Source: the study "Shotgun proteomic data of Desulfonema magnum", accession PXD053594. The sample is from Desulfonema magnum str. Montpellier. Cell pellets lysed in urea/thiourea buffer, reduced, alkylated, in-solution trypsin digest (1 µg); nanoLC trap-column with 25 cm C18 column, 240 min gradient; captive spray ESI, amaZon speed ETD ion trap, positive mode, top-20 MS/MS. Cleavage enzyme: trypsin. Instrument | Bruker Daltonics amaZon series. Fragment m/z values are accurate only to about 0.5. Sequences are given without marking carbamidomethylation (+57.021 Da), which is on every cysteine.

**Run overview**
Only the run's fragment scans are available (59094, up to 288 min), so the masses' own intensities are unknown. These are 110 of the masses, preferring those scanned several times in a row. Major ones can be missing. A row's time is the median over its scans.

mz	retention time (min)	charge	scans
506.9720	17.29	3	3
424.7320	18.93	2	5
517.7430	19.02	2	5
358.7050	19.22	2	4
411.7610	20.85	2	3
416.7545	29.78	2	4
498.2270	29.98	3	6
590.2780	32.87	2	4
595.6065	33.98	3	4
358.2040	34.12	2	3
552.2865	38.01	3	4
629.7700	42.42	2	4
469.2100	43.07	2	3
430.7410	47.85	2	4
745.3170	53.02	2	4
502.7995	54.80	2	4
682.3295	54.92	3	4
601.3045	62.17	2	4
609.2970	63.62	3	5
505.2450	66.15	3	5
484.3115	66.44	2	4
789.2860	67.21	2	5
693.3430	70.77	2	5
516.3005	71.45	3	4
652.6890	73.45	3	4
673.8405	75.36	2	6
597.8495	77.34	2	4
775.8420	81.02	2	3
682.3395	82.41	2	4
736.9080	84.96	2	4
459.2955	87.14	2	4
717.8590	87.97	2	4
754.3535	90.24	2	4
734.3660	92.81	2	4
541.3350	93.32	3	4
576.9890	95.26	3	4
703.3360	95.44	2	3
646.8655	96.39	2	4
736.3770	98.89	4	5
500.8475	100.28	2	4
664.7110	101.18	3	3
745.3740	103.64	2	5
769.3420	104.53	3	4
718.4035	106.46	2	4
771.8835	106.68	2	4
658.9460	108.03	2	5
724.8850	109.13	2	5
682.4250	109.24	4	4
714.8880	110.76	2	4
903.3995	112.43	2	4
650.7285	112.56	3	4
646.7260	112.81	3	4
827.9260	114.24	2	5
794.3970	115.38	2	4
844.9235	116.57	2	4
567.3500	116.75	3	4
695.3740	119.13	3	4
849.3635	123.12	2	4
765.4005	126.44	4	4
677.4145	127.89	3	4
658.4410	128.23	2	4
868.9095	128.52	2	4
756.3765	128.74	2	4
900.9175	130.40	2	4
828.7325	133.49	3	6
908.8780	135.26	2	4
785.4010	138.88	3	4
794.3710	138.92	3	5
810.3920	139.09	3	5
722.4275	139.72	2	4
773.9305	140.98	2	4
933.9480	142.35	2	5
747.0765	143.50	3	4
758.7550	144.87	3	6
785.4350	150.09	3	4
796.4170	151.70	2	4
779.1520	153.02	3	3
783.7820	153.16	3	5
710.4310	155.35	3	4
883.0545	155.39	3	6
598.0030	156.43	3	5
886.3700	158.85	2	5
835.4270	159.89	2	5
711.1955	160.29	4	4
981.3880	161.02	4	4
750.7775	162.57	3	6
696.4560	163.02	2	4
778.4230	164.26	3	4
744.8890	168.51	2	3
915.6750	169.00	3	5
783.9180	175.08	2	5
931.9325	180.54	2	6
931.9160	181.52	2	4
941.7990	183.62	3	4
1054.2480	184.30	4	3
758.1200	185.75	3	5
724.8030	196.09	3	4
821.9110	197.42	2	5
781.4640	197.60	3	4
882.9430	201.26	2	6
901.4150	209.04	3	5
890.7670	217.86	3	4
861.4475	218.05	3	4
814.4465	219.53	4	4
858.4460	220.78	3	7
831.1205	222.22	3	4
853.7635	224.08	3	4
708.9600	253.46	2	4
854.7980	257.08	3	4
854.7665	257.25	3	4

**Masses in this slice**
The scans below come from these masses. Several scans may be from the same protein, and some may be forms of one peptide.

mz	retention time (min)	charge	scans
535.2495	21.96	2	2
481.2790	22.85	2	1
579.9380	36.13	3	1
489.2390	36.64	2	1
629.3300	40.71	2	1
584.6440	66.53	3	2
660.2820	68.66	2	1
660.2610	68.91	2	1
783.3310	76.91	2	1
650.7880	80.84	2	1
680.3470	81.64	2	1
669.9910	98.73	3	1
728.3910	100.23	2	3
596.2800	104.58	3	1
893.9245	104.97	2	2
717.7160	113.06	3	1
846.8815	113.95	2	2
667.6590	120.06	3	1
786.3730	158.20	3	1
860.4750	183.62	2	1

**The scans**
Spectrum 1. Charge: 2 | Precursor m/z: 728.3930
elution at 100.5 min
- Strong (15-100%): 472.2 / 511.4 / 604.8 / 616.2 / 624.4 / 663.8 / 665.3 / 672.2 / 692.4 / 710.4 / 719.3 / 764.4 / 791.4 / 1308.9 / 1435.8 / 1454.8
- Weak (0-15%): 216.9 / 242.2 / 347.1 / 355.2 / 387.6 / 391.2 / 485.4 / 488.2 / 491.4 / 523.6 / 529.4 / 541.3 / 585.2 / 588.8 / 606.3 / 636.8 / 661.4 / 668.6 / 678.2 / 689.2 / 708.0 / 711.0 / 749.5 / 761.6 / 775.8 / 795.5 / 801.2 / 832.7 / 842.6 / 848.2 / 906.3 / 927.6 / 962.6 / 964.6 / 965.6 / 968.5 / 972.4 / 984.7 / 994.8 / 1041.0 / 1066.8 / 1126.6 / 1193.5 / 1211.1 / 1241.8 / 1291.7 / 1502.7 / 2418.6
Matched peaks:
y3: 347.1
y6: 665.3
y7: 764.4
y8: 927.6
y9: 984.7
y11: 1126.6
y12: 1241.8
y13 2+: 672.2
b5: 472.2
b6: 529.4
b7: 692.4
b8: 791.4
b10: 962.6
b6-H2O: 511.4
b13-H2O: 1291.7
prec-H2O 2+: 719.3
Proposed peptide: ITDAAGYVGNFVTK (prob. 0.99)
Source protein: Heterodisulfide reductase, iron-sulfur subunit A (bamE, A0A975BTG3)

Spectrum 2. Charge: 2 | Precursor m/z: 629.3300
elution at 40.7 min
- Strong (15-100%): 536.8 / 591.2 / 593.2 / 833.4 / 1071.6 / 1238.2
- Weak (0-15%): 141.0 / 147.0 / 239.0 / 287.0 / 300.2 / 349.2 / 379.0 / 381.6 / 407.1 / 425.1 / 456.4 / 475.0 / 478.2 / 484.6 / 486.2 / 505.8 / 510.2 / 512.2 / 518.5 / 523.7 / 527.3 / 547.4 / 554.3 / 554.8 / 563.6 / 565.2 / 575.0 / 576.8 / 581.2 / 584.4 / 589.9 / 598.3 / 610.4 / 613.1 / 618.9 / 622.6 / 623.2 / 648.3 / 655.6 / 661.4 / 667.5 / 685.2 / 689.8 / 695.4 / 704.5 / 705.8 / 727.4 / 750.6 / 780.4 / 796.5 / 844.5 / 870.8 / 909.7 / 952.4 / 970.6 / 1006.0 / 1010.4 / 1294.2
Matched peaks:
y1: 147.0
y3: 349.2
y4: 478.2
y5: 591.2
y6: 704.5
y7: 833.4
y8: 970.6
y8 2+: 486.2
y9: 1071.6
b4: 425.1
b5: 554.3
b6: 667.5
b7: 780.4
b8: 909.7
b9: 1010.4
y8-H2O: 952.4
y9-H2O 2+: 527.3
b4-H2O: 407.1
Proposed peptide: ADTHELLETTK (prob. 0.99)
Source protein: Outer membrane lipoprotein-sorting protein domain-containing protein (dnm_054970, A0A975GQY5)

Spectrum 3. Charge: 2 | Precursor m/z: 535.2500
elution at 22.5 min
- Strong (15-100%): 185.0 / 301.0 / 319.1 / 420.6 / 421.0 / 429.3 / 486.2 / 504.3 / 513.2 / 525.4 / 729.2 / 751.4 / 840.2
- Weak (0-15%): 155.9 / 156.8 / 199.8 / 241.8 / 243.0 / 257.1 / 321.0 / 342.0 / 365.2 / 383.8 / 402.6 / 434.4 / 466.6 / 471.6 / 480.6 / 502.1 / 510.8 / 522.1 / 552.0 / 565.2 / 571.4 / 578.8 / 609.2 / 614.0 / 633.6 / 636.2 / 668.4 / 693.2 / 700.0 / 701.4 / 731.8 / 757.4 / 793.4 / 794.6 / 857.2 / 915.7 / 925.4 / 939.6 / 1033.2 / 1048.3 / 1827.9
Matched peaks:
y1: 155.9
y2: 319.1
y6: 729.2
y6 2+: 365.2
y7: 857.2
y7 2+: 429.3
y8 2+: 486.2
b6: 636.2
b7: 751.4
y2-H2O: 301.0
y7-NH3: 840.2
a2: 185.0
Proposed peptide: VIQGTHDYH (prob. 0.99)
Source protein: CGGC domain-containing protein (dnm_082870, A0A975BUW6)

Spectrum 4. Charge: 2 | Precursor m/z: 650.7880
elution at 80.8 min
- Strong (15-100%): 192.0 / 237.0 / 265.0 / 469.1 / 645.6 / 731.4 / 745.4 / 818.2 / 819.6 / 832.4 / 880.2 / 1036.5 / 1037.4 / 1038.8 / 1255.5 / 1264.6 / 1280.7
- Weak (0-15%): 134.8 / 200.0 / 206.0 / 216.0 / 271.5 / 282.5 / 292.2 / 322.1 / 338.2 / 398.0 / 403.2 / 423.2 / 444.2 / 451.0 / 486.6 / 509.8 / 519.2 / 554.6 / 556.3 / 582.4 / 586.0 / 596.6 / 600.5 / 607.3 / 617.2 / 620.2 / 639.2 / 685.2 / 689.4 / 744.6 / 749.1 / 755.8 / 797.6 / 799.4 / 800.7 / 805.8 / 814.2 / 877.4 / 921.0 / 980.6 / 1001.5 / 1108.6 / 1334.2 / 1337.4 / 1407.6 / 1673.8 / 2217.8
Matched peaks:
y2: 338.2
y5: 745.4
y6: 832.4
y8: 1036.5
y8 2+: 519.2
y9 2+: 600.5
b2: 265.0
b3: 322.1
b4: 469.1
b5: 556.3
b6: 685.2
y6-H2O: 814.2
y8-H2O 2+: 509.8
b4-H2O: 451.0
b9-H2O: 1108.6
a2: 237.0
y8 iso1: 1037.4
Proposed peptide: TYGFSEDYYR (prob. 0.99)
Source protein: Heterodisulfide reductase, iron-sulfur subunit A (bamE, A0A975BTG3)

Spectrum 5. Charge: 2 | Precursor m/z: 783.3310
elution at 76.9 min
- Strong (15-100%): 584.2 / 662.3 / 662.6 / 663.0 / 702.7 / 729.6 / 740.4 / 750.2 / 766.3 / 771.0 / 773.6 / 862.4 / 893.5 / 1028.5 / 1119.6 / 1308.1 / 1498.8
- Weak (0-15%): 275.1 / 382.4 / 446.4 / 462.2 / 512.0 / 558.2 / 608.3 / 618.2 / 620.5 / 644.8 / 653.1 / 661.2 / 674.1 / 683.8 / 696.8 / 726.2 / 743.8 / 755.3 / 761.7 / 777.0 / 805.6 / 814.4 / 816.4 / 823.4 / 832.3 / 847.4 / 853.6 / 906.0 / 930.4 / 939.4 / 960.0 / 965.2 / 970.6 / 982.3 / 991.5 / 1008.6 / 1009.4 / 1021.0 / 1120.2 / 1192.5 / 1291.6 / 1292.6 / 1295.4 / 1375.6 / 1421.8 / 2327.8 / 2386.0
Matched peaks:
y2: 275.1
y5: 618.2
y7: 893.5
y8: 1008.6
y11 2+: 661.2
b5: 558.2
b11: 1291.6
y8-NH3: 991.5
b8-H2O: 930.4
b11 iso1: 1292.6
Proposed peptide: LMEALDDCEDVQK (prob. 0.85)
Source protein: Probable transcriptional regulatory protein dnm_018930 (dnm_018930, A0A975BI90)

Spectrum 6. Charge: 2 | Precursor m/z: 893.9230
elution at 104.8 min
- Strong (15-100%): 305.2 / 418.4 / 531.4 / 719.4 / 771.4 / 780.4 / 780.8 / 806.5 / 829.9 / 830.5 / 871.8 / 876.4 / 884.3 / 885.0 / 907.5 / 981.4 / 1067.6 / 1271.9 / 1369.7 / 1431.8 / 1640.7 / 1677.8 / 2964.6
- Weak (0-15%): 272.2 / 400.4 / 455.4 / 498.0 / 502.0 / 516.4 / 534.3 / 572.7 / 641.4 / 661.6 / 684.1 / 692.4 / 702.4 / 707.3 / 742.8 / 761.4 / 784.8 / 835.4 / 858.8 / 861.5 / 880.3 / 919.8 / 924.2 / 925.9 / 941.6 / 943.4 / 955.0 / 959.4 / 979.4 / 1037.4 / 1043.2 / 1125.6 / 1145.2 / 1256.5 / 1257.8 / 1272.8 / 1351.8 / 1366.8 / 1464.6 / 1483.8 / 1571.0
Matched peaks:
y3: 305.2
y4: 418.4
y5: 531.4
y7: 719.4
y8: 806.5
y9: 907.5
y10: 1067.6
y10 2+: 534.3
y13: 1431.8
y14 2+: 780.4
y15 2+: 829.9
b5: 516.4
b8: 880.3
b9: 981.4
b11: 1125.6
b12: 1256.5
b13: 1369.7
b16: 1640.7
y4-H2O: 400.4
y13-H2O 2+: 707.3
y14-H2O 2+: 771.4
b7-H2O: 702.4
b14-H2O: 1464.6
a7: 692.4
prec-H2O 2+: 885.0
Proposed peptide: GAVQCGFCTSGMILSAK (prob. 0.99)
Source protein: 4-hydroxybenzoyl-CoA reductase, gamma subunit (hcrC, A0A975BW89)

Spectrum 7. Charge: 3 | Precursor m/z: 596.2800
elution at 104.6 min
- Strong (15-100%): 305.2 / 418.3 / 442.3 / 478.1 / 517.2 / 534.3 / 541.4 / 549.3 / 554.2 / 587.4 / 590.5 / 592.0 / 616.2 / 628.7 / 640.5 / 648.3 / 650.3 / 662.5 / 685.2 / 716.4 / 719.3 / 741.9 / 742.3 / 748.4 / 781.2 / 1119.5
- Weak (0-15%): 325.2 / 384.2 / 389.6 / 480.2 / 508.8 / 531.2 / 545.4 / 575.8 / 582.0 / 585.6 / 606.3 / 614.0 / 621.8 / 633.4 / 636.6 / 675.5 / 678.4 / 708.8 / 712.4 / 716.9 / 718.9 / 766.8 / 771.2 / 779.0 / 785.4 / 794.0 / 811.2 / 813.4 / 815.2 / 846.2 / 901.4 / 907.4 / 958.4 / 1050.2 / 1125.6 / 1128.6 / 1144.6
Same neutral mass as scan 6, at another charge and at about the same time. Recurring here: scan 6's b11, y3, y4, y5, y7, y9 and y10 2+.
Matched peaks:
y3: 305.2
y4: 418.3
y5: 531.2
y6: 662.5
y7: 719.3
y9: 907.4
y10 2+: 534.3
y12 2+: 636.6
y13 2+: 716.4
b11: 1125.6
b12 2+: 628.7
b13 2+: 685.2
b14 2+: 741.9
b15 2+: 785.4
b11-H2O 2+: 554.2
prec-H2O 3+: 590.5
Proposed peptide: GAVQCGFCTSGMILSAK (prob. 0.99)
Source protein: 4-hydroxybenzoyl-CoA reductase, gamma subunit (hcrC, A0A975BW89)

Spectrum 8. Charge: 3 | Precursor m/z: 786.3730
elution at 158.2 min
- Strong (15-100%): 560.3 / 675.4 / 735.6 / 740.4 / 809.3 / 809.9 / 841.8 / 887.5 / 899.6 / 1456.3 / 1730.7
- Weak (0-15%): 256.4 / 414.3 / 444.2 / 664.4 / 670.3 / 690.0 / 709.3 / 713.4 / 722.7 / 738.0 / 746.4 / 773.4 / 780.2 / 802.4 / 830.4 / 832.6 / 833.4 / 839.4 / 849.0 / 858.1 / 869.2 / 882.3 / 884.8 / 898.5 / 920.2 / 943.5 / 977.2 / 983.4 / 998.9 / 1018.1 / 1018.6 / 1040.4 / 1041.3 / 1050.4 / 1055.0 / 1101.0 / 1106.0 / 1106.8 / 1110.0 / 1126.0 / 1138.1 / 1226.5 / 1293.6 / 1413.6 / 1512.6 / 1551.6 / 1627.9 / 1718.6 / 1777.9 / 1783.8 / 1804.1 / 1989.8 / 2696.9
Matched peaks:
y5: 560.3
y6: 675.4
y8: 887.5
y8 2+: 444.2
y9: 1018.6
y14 2+: 809.3
y15: 1730.7
b6: 740.4
b10: 1226.5
b11 2+: 670.3
b12 2+: 735.6
b14 2+: 841.8
b15 2+: 899.6
b18 2+: 1040.4
b19 2+: 1106.0
b7-H2O: 882.3
b13-H2O: 1551.6
prec-H2O 3+: 780.2
Proposed peptide: TACMYICPNDLMVLDPNAMK (prob. 0.90)
Source protein: Adenylylsulfate reductase, subunit beta (aprB, A0A975BTT8)

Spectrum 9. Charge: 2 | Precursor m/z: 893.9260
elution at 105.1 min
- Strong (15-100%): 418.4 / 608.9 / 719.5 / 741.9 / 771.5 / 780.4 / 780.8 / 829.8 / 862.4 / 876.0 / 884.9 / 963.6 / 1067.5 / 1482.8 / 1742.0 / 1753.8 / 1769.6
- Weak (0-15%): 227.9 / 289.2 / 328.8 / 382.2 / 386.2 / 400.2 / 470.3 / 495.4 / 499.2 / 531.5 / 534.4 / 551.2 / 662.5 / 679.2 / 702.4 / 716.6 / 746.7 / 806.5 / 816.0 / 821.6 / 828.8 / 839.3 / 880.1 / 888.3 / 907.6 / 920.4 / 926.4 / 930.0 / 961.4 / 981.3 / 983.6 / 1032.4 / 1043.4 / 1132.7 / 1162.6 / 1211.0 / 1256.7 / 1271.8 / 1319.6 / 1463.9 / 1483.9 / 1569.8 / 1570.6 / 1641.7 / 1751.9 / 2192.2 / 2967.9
Same precursor as scan 6 and at about the same time. The peaks in common include scan 6's y5, y7, y8, y9, y10, y10 2+, y14 2+ and y15 2+.
Matched peaks:
y4: 418.4
y5: 531.5
y6: 662.5
y7: 719.5
y8: 806.5
y9: 907.6
y10: 1067.5
y10 2+: 534.4
y12: 1271.8
y13 2+: 716.6
y14 2+: 780.4
y15 2+: 829.8
b9: 981.3
b12: 1256.7
b14: 1482.8
b15: 1569.8
y4-H2O: 400.2
y14-H2O 2+: 771.5
y15-NH3: 1641.7
b5-NH3: 499.2
b7-H2O: 702.4
b8-H2O: 862.4
b9-H2O: 963.6
prec-H2O 2+: 884.9
b14 iso1: 1483.9
b15 iso1: 1570.6
Proposed peptide: GAVQCGFCTSGMILSAK (prob. 0.99)
Source protein: 4-hydroxybenzoyl-CoA reductase, gamma subunit (hcrC, A0A975BW89)

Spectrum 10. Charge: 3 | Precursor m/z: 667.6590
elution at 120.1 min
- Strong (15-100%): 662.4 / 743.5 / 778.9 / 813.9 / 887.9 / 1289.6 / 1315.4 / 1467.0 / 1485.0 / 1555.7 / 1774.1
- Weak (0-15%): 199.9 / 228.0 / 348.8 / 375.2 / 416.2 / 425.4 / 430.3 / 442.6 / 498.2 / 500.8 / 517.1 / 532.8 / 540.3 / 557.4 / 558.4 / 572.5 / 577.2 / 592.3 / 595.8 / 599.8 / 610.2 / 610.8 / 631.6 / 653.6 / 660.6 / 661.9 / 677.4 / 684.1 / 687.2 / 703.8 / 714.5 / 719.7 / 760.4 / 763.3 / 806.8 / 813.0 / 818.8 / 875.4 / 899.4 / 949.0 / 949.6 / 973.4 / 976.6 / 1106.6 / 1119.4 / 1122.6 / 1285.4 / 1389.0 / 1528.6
Matched peaks:
y11 2+: 577.2
y13 2+: 714.5
y14: 1485.0
y15: 1555.7
y15 2+: 778.9
y16 2+: 813.9
y17: 1774.1
y17 2+: 887.9
y17 3+: 592.3
b2: 228.0
b3: 375.2
b8 2+: 425.4
b11: 1106.6
b12 2+: 610.2
y4-NH3: 416.2
y9-NH3: 949.6
b6-NH3: 557.4
prec-H2O 3+: 661.9
Proposed peptide: NIFAAGDCADALHLVTGQK (prob. 0.90)
Source protein: FAD-dependent pyridine nucleotide-disulfide oxidoreductase (dnm_038310, A0A975GNI0)

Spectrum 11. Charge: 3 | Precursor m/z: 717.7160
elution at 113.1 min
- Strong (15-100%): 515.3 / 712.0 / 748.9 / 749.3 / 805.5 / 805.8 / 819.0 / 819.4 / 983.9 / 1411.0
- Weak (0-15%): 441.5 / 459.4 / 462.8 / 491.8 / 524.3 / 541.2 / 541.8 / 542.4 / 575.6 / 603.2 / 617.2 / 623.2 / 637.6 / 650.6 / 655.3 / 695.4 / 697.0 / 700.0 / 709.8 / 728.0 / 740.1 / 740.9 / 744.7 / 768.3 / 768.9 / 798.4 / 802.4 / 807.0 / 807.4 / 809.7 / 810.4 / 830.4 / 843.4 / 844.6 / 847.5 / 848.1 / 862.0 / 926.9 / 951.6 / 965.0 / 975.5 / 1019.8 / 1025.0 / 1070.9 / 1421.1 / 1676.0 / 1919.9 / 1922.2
Matched peaks:
y5: 515.3
y9 2+: 491.8
y10 2+: 541.2
y14 2+: 748.9
y15 2+: 805.5
y16 2+: 862.0
y17 2+: 926.9
y18 2+: 983.9
b5: 542.4
b6: 655.3
b8: 843.4
b14 2+: 768.3
b15 2+: 819.0
b16 2+: 847.5
b18: 1919.9
b5-H2O: 524.3
b18-H2O 2+: 951.6
prec-H2O 3+: 712.0
Proposed peptide: LADEIIGMNLVTHQTGPEGR (prob. 0.99)
Source protein: Succinate--CoA ligase [ADP-forming] subunit beta (sucC2, A0A975GQF9)

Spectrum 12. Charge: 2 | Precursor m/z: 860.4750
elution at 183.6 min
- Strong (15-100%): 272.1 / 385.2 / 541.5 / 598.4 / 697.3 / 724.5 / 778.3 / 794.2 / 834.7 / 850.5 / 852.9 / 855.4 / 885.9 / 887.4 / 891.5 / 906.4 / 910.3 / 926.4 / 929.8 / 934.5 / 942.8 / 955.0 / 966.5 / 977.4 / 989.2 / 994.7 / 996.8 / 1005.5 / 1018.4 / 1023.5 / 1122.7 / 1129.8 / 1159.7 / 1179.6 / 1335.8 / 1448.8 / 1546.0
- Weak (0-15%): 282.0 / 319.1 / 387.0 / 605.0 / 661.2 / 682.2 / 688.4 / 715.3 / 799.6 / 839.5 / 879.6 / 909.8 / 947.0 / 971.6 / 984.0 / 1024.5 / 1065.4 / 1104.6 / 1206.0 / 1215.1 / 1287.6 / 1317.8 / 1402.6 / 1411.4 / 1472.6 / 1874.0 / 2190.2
Matched peaks:
y2: 272.1
y3: 385.2
y5: 541.5
y6: 598.4
y7: 697.3
y10: 996.8
b7: 724.5
b8: 839.5
b9: 910.3
b10: 1023.5
b11: 1122.7
b12: 1179.6
b14: 1335.8
b15: 1448.8
b16: 1546.0
b10-H2O: 1005.5
b11-H2O: 1104.6
b14-H2O: 1317.8
b10 iso1: 1024.5
Proposed peptide: GSGFEFVDAIVGGVIPR (prob. 0.99)
Source protein: Elongation factor G (fusA2, A0A975GQC8)

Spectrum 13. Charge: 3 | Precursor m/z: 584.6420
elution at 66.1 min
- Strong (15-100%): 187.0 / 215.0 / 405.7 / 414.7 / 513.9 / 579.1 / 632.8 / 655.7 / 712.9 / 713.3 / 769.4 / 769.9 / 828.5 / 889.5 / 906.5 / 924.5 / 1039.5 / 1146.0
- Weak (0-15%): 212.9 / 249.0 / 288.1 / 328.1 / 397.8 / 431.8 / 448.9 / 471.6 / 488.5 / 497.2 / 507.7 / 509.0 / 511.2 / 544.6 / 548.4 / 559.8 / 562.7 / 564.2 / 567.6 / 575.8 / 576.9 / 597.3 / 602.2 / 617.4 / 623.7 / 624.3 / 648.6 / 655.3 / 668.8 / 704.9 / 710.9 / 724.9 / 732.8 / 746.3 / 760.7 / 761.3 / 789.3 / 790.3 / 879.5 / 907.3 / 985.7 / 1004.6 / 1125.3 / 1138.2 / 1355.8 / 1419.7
Matched peaks:
y2: 288.1
y5: 617.4
y7: 828.5
y7 2+: 414.7
y8 2+: 471.6
y9: 1039.5
y11 2+: 655.7
y12 2+: 712.9
y13 2+: 769.4
b2: 215.0
b3: 328.1
b8: 924.5
b11 2+: 632.8
b13 2+: 732.8
b14 2+: 789.3
b8-H2O: 906.5
a2: 187.0
b7 2+ or y7-H2O 2+: 405.7
Proposed peptide: TLLDRNPNPNEAEIR (prob. 0.99)
Source protein: 4-hydroxybenzoyl-CoA reductase, gamma subunit (hcrC, A0A975BW89)

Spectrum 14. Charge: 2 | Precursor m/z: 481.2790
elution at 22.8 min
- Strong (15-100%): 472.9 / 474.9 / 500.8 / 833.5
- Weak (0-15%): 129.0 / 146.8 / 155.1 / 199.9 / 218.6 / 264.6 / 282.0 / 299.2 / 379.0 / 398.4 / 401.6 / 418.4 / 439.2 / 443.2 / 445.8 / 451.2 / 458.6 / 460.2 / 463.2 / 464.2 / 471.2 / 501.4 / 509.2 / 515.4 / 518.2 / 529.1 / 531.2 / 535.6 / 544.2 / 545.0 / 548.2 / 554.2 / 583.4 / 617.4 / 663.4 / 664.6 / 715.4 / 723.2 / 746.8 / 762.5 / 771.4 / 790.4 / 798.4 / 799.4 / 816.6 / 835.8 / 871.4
Matched peaks:
y6: 663.4
y7: 762.5
y8: 833.5
b2: 199.9
b3: 299.2
b6: 583.4
y1-H2O: 129.0
y5-NH3: 518.2
b5-NH3: 509.2
b8-NH3: 798.4
y6 iso1: 664.6
Proposed peptide: KAVQVGMTK (prob. 0.99)
Source protein: Uncharacterized protein (dnm_066050, A0A975BS28)

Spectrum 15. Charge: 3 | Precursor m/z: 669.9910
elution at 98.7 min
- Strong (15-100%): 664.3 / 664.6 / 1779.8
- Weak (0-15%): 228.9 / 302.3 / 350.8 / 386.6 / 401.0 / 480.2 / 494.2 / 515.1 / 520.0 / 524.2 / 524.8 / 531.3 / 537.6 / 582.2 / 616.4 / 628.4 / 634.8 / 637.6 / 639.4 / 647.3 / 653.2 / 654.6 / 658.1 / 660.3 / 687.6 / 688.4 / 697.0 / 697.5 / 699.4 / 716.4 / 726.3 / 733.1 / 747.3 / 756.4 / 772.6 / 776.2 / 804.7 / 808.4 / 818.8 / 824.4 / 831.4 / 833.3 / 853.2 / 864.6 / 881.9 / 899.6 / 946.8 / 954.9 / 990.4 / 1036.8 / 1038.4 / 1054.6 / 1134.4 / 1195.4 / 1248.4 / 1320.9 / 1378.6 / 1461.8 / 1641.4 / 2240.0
Matched peaks:
y6 2+: 386.6
y8 2+: 524.2
y9 2+: 582.2
y10 2+: 647.3
y12 2+: 747.3
y13 2+: 804.7
y14 2+: 833.3
y15: 1779.8
y16 2+: 954.9
b2: 228.9
b4: 401.0
b5: 515.1
y15-NH3 2+ or y15-H2O 2+: 881.9
prec-H2O 3+: 664.3
Proposed peptide: VEDGNTVMDFEPEELKR (prob. 0.99)
Source protein: Elongation factor G (fusA2, A0A975GQC8)

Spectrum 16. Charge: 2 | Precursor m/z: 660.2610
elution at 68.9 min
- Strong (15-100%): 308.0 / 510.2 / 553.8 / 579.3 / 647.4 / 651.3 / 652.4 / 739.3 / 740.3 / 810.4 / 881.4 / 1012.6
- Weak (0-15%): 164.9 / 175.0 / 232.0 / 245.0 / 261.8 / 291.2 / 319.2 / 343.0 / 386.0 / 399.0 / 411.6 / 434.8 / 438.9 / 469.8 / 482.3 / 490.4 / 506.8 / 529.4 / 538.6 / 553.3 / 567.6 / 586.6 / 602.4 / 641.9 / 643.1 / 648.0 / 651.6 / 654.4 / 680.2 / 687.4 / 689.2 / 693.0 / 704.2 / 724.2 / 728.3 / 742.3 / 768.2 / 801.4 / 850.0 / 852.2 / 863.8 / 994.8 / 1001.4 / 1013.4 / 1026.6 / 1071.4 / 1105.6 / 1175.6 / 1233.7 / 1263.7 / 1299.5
Matched peaks:
y1: 175.0
y3: 319.2
y5: 579.3
y6: 739.3
y7: 810.4
y8: 881.4
y9: 1012.6
y9 2+: 506.8
b2: 308.0
b4: 510.2
b8: 1001.4
a5: 553.3
prec-H2O 2+: 651.3
y9 iso1: 1013.4
Proposed peptide: FCMAACPYGSR (prob. 0.99)
Source protein: Redox complex linked to DsrAB, iron-sulfur binding subunit (dsrO, A0A975GKP3)

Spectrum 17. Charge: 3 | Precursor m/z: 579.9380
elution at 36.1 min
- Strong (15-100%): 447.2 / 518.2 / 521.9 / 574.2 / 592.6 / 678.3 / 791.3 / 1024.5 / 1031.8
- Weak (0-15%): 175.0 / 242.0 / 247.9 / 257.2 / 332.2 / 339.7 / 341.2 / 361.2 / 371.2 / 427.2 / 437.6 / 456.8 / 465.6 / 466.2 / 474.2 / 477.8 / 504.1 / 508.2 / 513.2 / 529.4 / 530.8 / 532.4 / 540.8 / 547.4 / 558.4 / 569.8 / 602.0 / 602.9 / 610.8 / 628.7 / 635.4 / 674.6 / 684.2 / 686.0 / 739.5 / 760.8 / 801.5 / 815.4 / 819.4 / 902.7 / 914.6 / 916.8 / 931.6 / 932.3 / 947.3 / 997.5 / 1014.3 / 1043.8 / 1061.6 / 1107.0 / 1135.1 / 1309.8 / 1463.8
Matched peaks:
y3: 332.2
y4: 447.2
y5: 518.2
y6: 678.3
y6 2+: 339.7
y7: 791.3
y9 2+: 504.1
y13 2+: 684.2
b2: 242.0
b3: 371.2
b9: 947.3
b9 2+: 474.2
b10 2+: 530.8
b11 2+: 610.8
b14 2+: 760.8
b10-H2O 2+: 521.9
prec-H2O 3+: 574.2
Proposed peptide: LKETTTGDTLCADNAK (prob. 0.99)
Source protein: Elongation factor G (fusA2, A0A975GQC8)

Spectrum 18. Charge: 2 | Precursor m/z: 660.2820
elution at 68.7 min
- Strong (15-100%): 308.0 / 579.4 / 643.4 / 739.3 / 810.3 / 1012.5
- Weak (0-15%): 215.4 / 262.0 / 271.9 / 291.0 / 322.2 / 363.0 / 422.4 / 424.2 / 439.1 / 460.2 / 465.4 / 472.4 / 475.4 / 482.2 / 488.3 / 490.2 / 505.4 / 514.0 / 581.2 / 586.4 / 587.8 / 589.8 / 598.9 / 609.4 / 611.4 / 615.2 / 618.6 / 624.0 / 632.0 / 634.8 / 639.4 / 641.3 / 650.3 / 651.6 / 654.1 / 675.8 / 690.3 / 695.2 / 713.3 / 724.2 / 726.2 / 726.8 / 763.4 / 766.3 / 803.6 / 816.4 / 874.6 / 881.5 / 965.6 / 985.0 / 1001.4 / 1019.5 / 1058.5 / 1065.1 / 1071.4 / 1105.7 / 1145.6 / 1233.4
The same precursor as scan 16 and at about the same time. Shared peaks include scan 16's b2, b8, y5, y6, y7, y8 and y9.
Matched peaks:
y2: 262.0
y5: 579.4
y6: 739.3
y7: 810.3
y8: 881.5
y9: 1012.5
b2: 308.0
b3: 439.1
b5: 581.2
b8: 1001.4
b9: 1058.5
b10: 1145.6
Proposed peptide: FCMAACPYGSR (prob. 0.99)
Source protein: Redox complex linked to DsrAB, iron-sulfur binding subunit (dsrO, A0A975GKP3)

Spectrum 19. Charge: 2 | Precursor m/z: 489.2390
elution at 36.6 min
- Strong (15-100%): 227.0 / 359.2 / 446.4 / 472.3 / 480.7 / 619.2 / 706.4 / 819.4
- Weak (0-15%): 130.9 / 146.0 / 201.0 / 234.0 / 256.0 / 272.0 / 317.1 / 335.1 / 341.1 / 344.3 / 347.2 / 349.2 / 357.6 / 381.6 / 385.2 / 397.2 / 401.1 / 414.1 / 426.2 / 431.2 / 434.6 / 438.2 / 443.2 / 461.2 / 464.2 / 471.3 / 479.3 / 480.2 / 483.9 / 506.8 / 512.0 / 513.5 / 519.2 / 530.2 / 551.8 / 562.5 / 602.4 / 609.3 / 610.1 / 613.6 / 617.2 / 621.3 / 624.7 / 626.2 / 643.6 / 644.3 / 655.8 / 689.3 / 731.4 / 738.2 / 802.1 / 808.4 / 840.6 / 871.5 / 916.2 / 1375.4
Matched peaks:
y2: 335.1
y5: 619.2
y6: 706.4
y7: 819.4
b3: 272.0
b4: 359.2
b6: 530.2
y2-H2O: 317.1
y3-NH3: 431.2
y6-NH3: 689.3
b4-H2O: 341.1
b7-NH3: 626.2
prec-H2O 2+: 480.7
Proposed peptide: SAISGNLCR (prob. 0.99)
Source protein: 4-hydroxybenzoyl-CoA reductase, gamma subunit (hcrC, A0A975BW89)

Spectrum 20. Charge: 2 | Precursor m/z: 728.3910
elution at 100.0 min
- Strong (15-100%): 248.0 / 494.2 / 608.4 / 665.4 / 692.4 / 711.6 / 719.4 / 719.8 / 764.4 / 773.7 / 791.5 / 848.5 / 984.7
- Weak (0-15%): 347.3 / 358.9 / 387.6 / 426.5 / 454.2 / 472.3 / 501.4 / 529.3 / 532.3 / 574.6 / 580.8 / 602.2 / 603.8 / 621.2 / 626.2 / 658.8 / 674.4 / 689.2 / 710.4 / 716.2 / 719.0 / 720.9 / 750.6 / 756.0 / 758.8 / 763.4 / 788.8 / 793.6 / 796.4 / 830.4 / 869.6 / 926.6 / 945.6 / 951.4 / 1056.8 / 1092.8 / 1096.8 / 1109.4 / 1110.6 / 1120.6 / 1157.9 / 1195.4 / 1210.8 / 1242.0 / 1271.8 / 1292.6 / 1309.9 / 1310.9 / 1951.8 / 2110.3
Same precursor as scan 1. The peaks in common include scan 1's b5, b6, b7, b8, y3, y6, y7 and y9.
Matched peaks:
y2: 248.0
y3: 347.3
y4: 494.2
y5: 608.4
y6: 665.4
y7: 764.4
y9: 984.7
b5: 472.3
b6: 529.3
b7: 692.4
b8: 791.5
b9: 848.5
b11: 1109.4
b13: 1309.9
b5-H2O: 454.2
b7-H2O: 674.4
b9-H2O: 830.4
b10-NH3: 945.6
b13-NH3: 1292.6
a6: 501.4
a8: 763.4
prec-H2O 2+: 719.4
b11 iso1: 1110.6
Proposed peptide: ITDAAGYVGNFVTK (prob. 0.99)
Source protein: Heterodisulfide reductase, iron-sulfur subunit A (bamE, A0A975BTG3)

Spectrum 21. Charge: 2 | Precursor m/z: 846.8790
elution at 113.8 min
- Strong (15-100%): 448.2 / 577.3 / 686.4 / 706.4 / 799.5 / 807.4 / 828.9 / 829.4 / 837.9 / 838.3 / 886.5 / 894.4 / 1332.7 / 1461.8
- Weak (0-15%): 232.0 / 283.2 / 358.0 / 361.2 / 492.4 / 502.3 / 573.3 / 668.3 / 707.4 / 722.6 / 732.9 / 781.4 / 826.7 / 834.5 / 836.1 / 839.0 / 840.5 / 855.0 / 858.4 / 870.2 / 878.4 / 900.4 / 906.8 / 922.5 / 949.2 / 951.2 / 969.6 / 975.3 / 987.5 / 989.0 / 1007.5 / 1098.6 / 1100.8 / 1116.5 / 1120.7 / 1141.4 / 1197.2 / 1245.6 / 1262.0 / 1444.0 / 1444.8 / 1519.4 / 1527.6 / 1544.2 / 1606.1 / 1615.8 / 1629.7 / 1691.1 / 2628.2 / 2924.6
Matched peaks:
y2: 232.0
y3: 361.2
y4: 448.2
y5: 577.3
y6: 706.4
y7: 807.4
y8: 894.4
y9: 1007.5
y10: 1120.7
y13 2+: 732.9
b5: 573.3
b6: 686.4
b7: 799.5
b8: 886.5
b9: 987.5
b10: 1116.5
b11: 1245.6
b12: 1332.7
b13: 1461.8
b7-H2O: 781.4
b9-H2O: 969.6
b10-H2O: 1098.6
a8: 858.4
prec-H2O 2+: 838.3
y6 iso1: 707.4
Proposed peptide: DIESQLLSTEESEGR (prob. 0.99)
Source protein: Adenylylsulfate reductase, subunit beta (aprB, A0A975BTT8)

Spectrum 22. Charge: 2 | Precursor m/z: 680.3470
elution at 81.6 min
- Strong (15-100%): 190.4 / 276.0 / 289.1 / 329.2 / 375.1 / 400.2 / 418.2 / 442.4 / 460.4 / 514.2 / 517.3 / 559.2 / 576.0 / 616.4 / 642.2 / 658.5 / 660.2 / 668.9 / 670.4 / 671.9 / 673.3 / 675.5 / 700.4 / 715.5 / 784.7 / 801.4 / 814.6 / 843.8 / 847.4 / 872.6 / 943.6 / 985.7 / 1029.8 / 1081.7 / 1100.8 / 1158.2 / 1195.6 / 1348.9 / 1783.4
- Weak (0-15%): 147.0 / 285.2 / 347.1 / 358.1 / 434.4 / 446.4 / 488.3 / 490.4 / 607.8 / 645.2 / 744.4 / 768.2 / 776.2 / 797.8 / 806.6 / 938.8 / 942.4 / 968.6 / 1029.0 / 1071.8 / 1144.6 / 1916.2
Matched peaks:
y1: 147.0
y3: 289.1
y4: 418.2
y5: 517.3
y6: 616.4
y7: 673.3
y8: 801.4
y9: 872.6
y10: 985.7
b2: 276.0
b3: 375.1
b4: 488.3
b5: 559.2
b7: 744.4
b9: 942.4
y4-H2O: 400.2
y10-NH3: 968.6
b3-NH3: 358.1
b12-H2O: 1195.6
a3: 347.1
Proposed peptide: CDVLAQGVVEAAK (prob. 0.99)
Source protein: Succinate--CoA ligase [ADP-forming] subunit beta (sucC2, A0A975GQF9)

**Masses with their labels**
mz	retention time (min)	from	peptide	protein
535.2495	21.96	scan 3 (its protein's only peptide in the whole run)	VIQGTHDYH	CGGC domain-containing protein (A0A975BUW6) (rests on one peptide)
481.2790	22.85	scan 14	KAVQVGMTK	Uncharacterized protein (A0A975BS28)
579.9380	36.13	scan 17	LKETTTGDTLCADNAK	fusA2
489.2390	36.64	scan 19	SAISGNLCR	hcrC
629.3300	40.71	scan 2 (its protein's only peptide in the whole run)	ADTHELLETTK	Outer membrane lipoprotein-sorting protein domain-containing protein (A0A975GQY5) (rests on one peptide)
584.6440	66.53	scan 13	TLLDRNPNPNEAEIR	hcrC
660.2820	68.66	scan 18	FCMAACPYGSR	dsrO
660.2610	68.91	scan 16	FCMAACPYGSR	dsrO
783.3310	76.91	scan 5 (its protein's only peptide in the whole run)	LMEALDDCEDVQK	Probable transcriptional regulatory protein dnm_018930 (A0A975BI90) (rests on one peptide)
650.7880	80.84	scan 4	TYGFSEDYYR	bamE
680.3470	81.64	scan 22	CDVLAQGVVEAAK	sucC2
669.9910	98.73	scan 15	VEDGNTVMDFEPEELKR	fusA2
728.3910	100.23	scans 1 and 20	ITDAAGYVGNFVTK	bamE
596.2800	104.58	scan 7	GAVQCGFCTSGMILSAK	hcrC
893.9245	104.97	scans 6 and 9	GAVQCGFCTSGMILSAK	hcrC
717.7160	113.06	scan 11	LADEIIGMNLVTHQTGPEGR	sucC2
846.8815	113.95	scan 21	DIESQLLSTEESEGR	aprB
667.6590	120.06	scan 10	NIFAAGDCADALHLVTGQK	FAD-dependent pyridine nucleotide-disulfide oxidoreductase (A0A975GNI0)
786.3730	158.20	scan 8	TACMYICPNDLMVLDPNAMK	aprB
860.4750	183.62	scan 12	GSGFEFVDAIVGGVIPR	fusA2

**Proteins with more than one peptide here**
- Scans 1, 4 and 20: 2 peptides of Heterodisulfide reductase, iron-sulfur subunit A (bamE, A0A975BTG3). These scans cover residues 584-597 and 706-715 of its 929 residues.
- Scans 6, 7, 9, 13 and 19: 3 peptides of 4-hydroxybenzoyl-CoA reductase, gamma subunit (hcrC, A0A975BW89). These scans cover residues 96-136 of its 152 residues.
- Scans 8 and 21: 2 peptides of Adenylylsulfate reductase, subunit beta (aprB, A0A975BTT8). These scans cover residues 19-38 and 122-136 of its 145 residues.
- Scans 11 and 22: 2 peptides of Succinate--CoA ligase [ADP-forming] subunit beta (sucC2, A0A975GQF9). These scans cover residues 72-91 and 325-337 of its 386 residues.
- Scans 12, 15 and 17: 3 peptides of Elongation factor G (fusA2, A0A975GQC8). These scans cover residues 41-57, 376-391 and 515-531 of its 690 residues.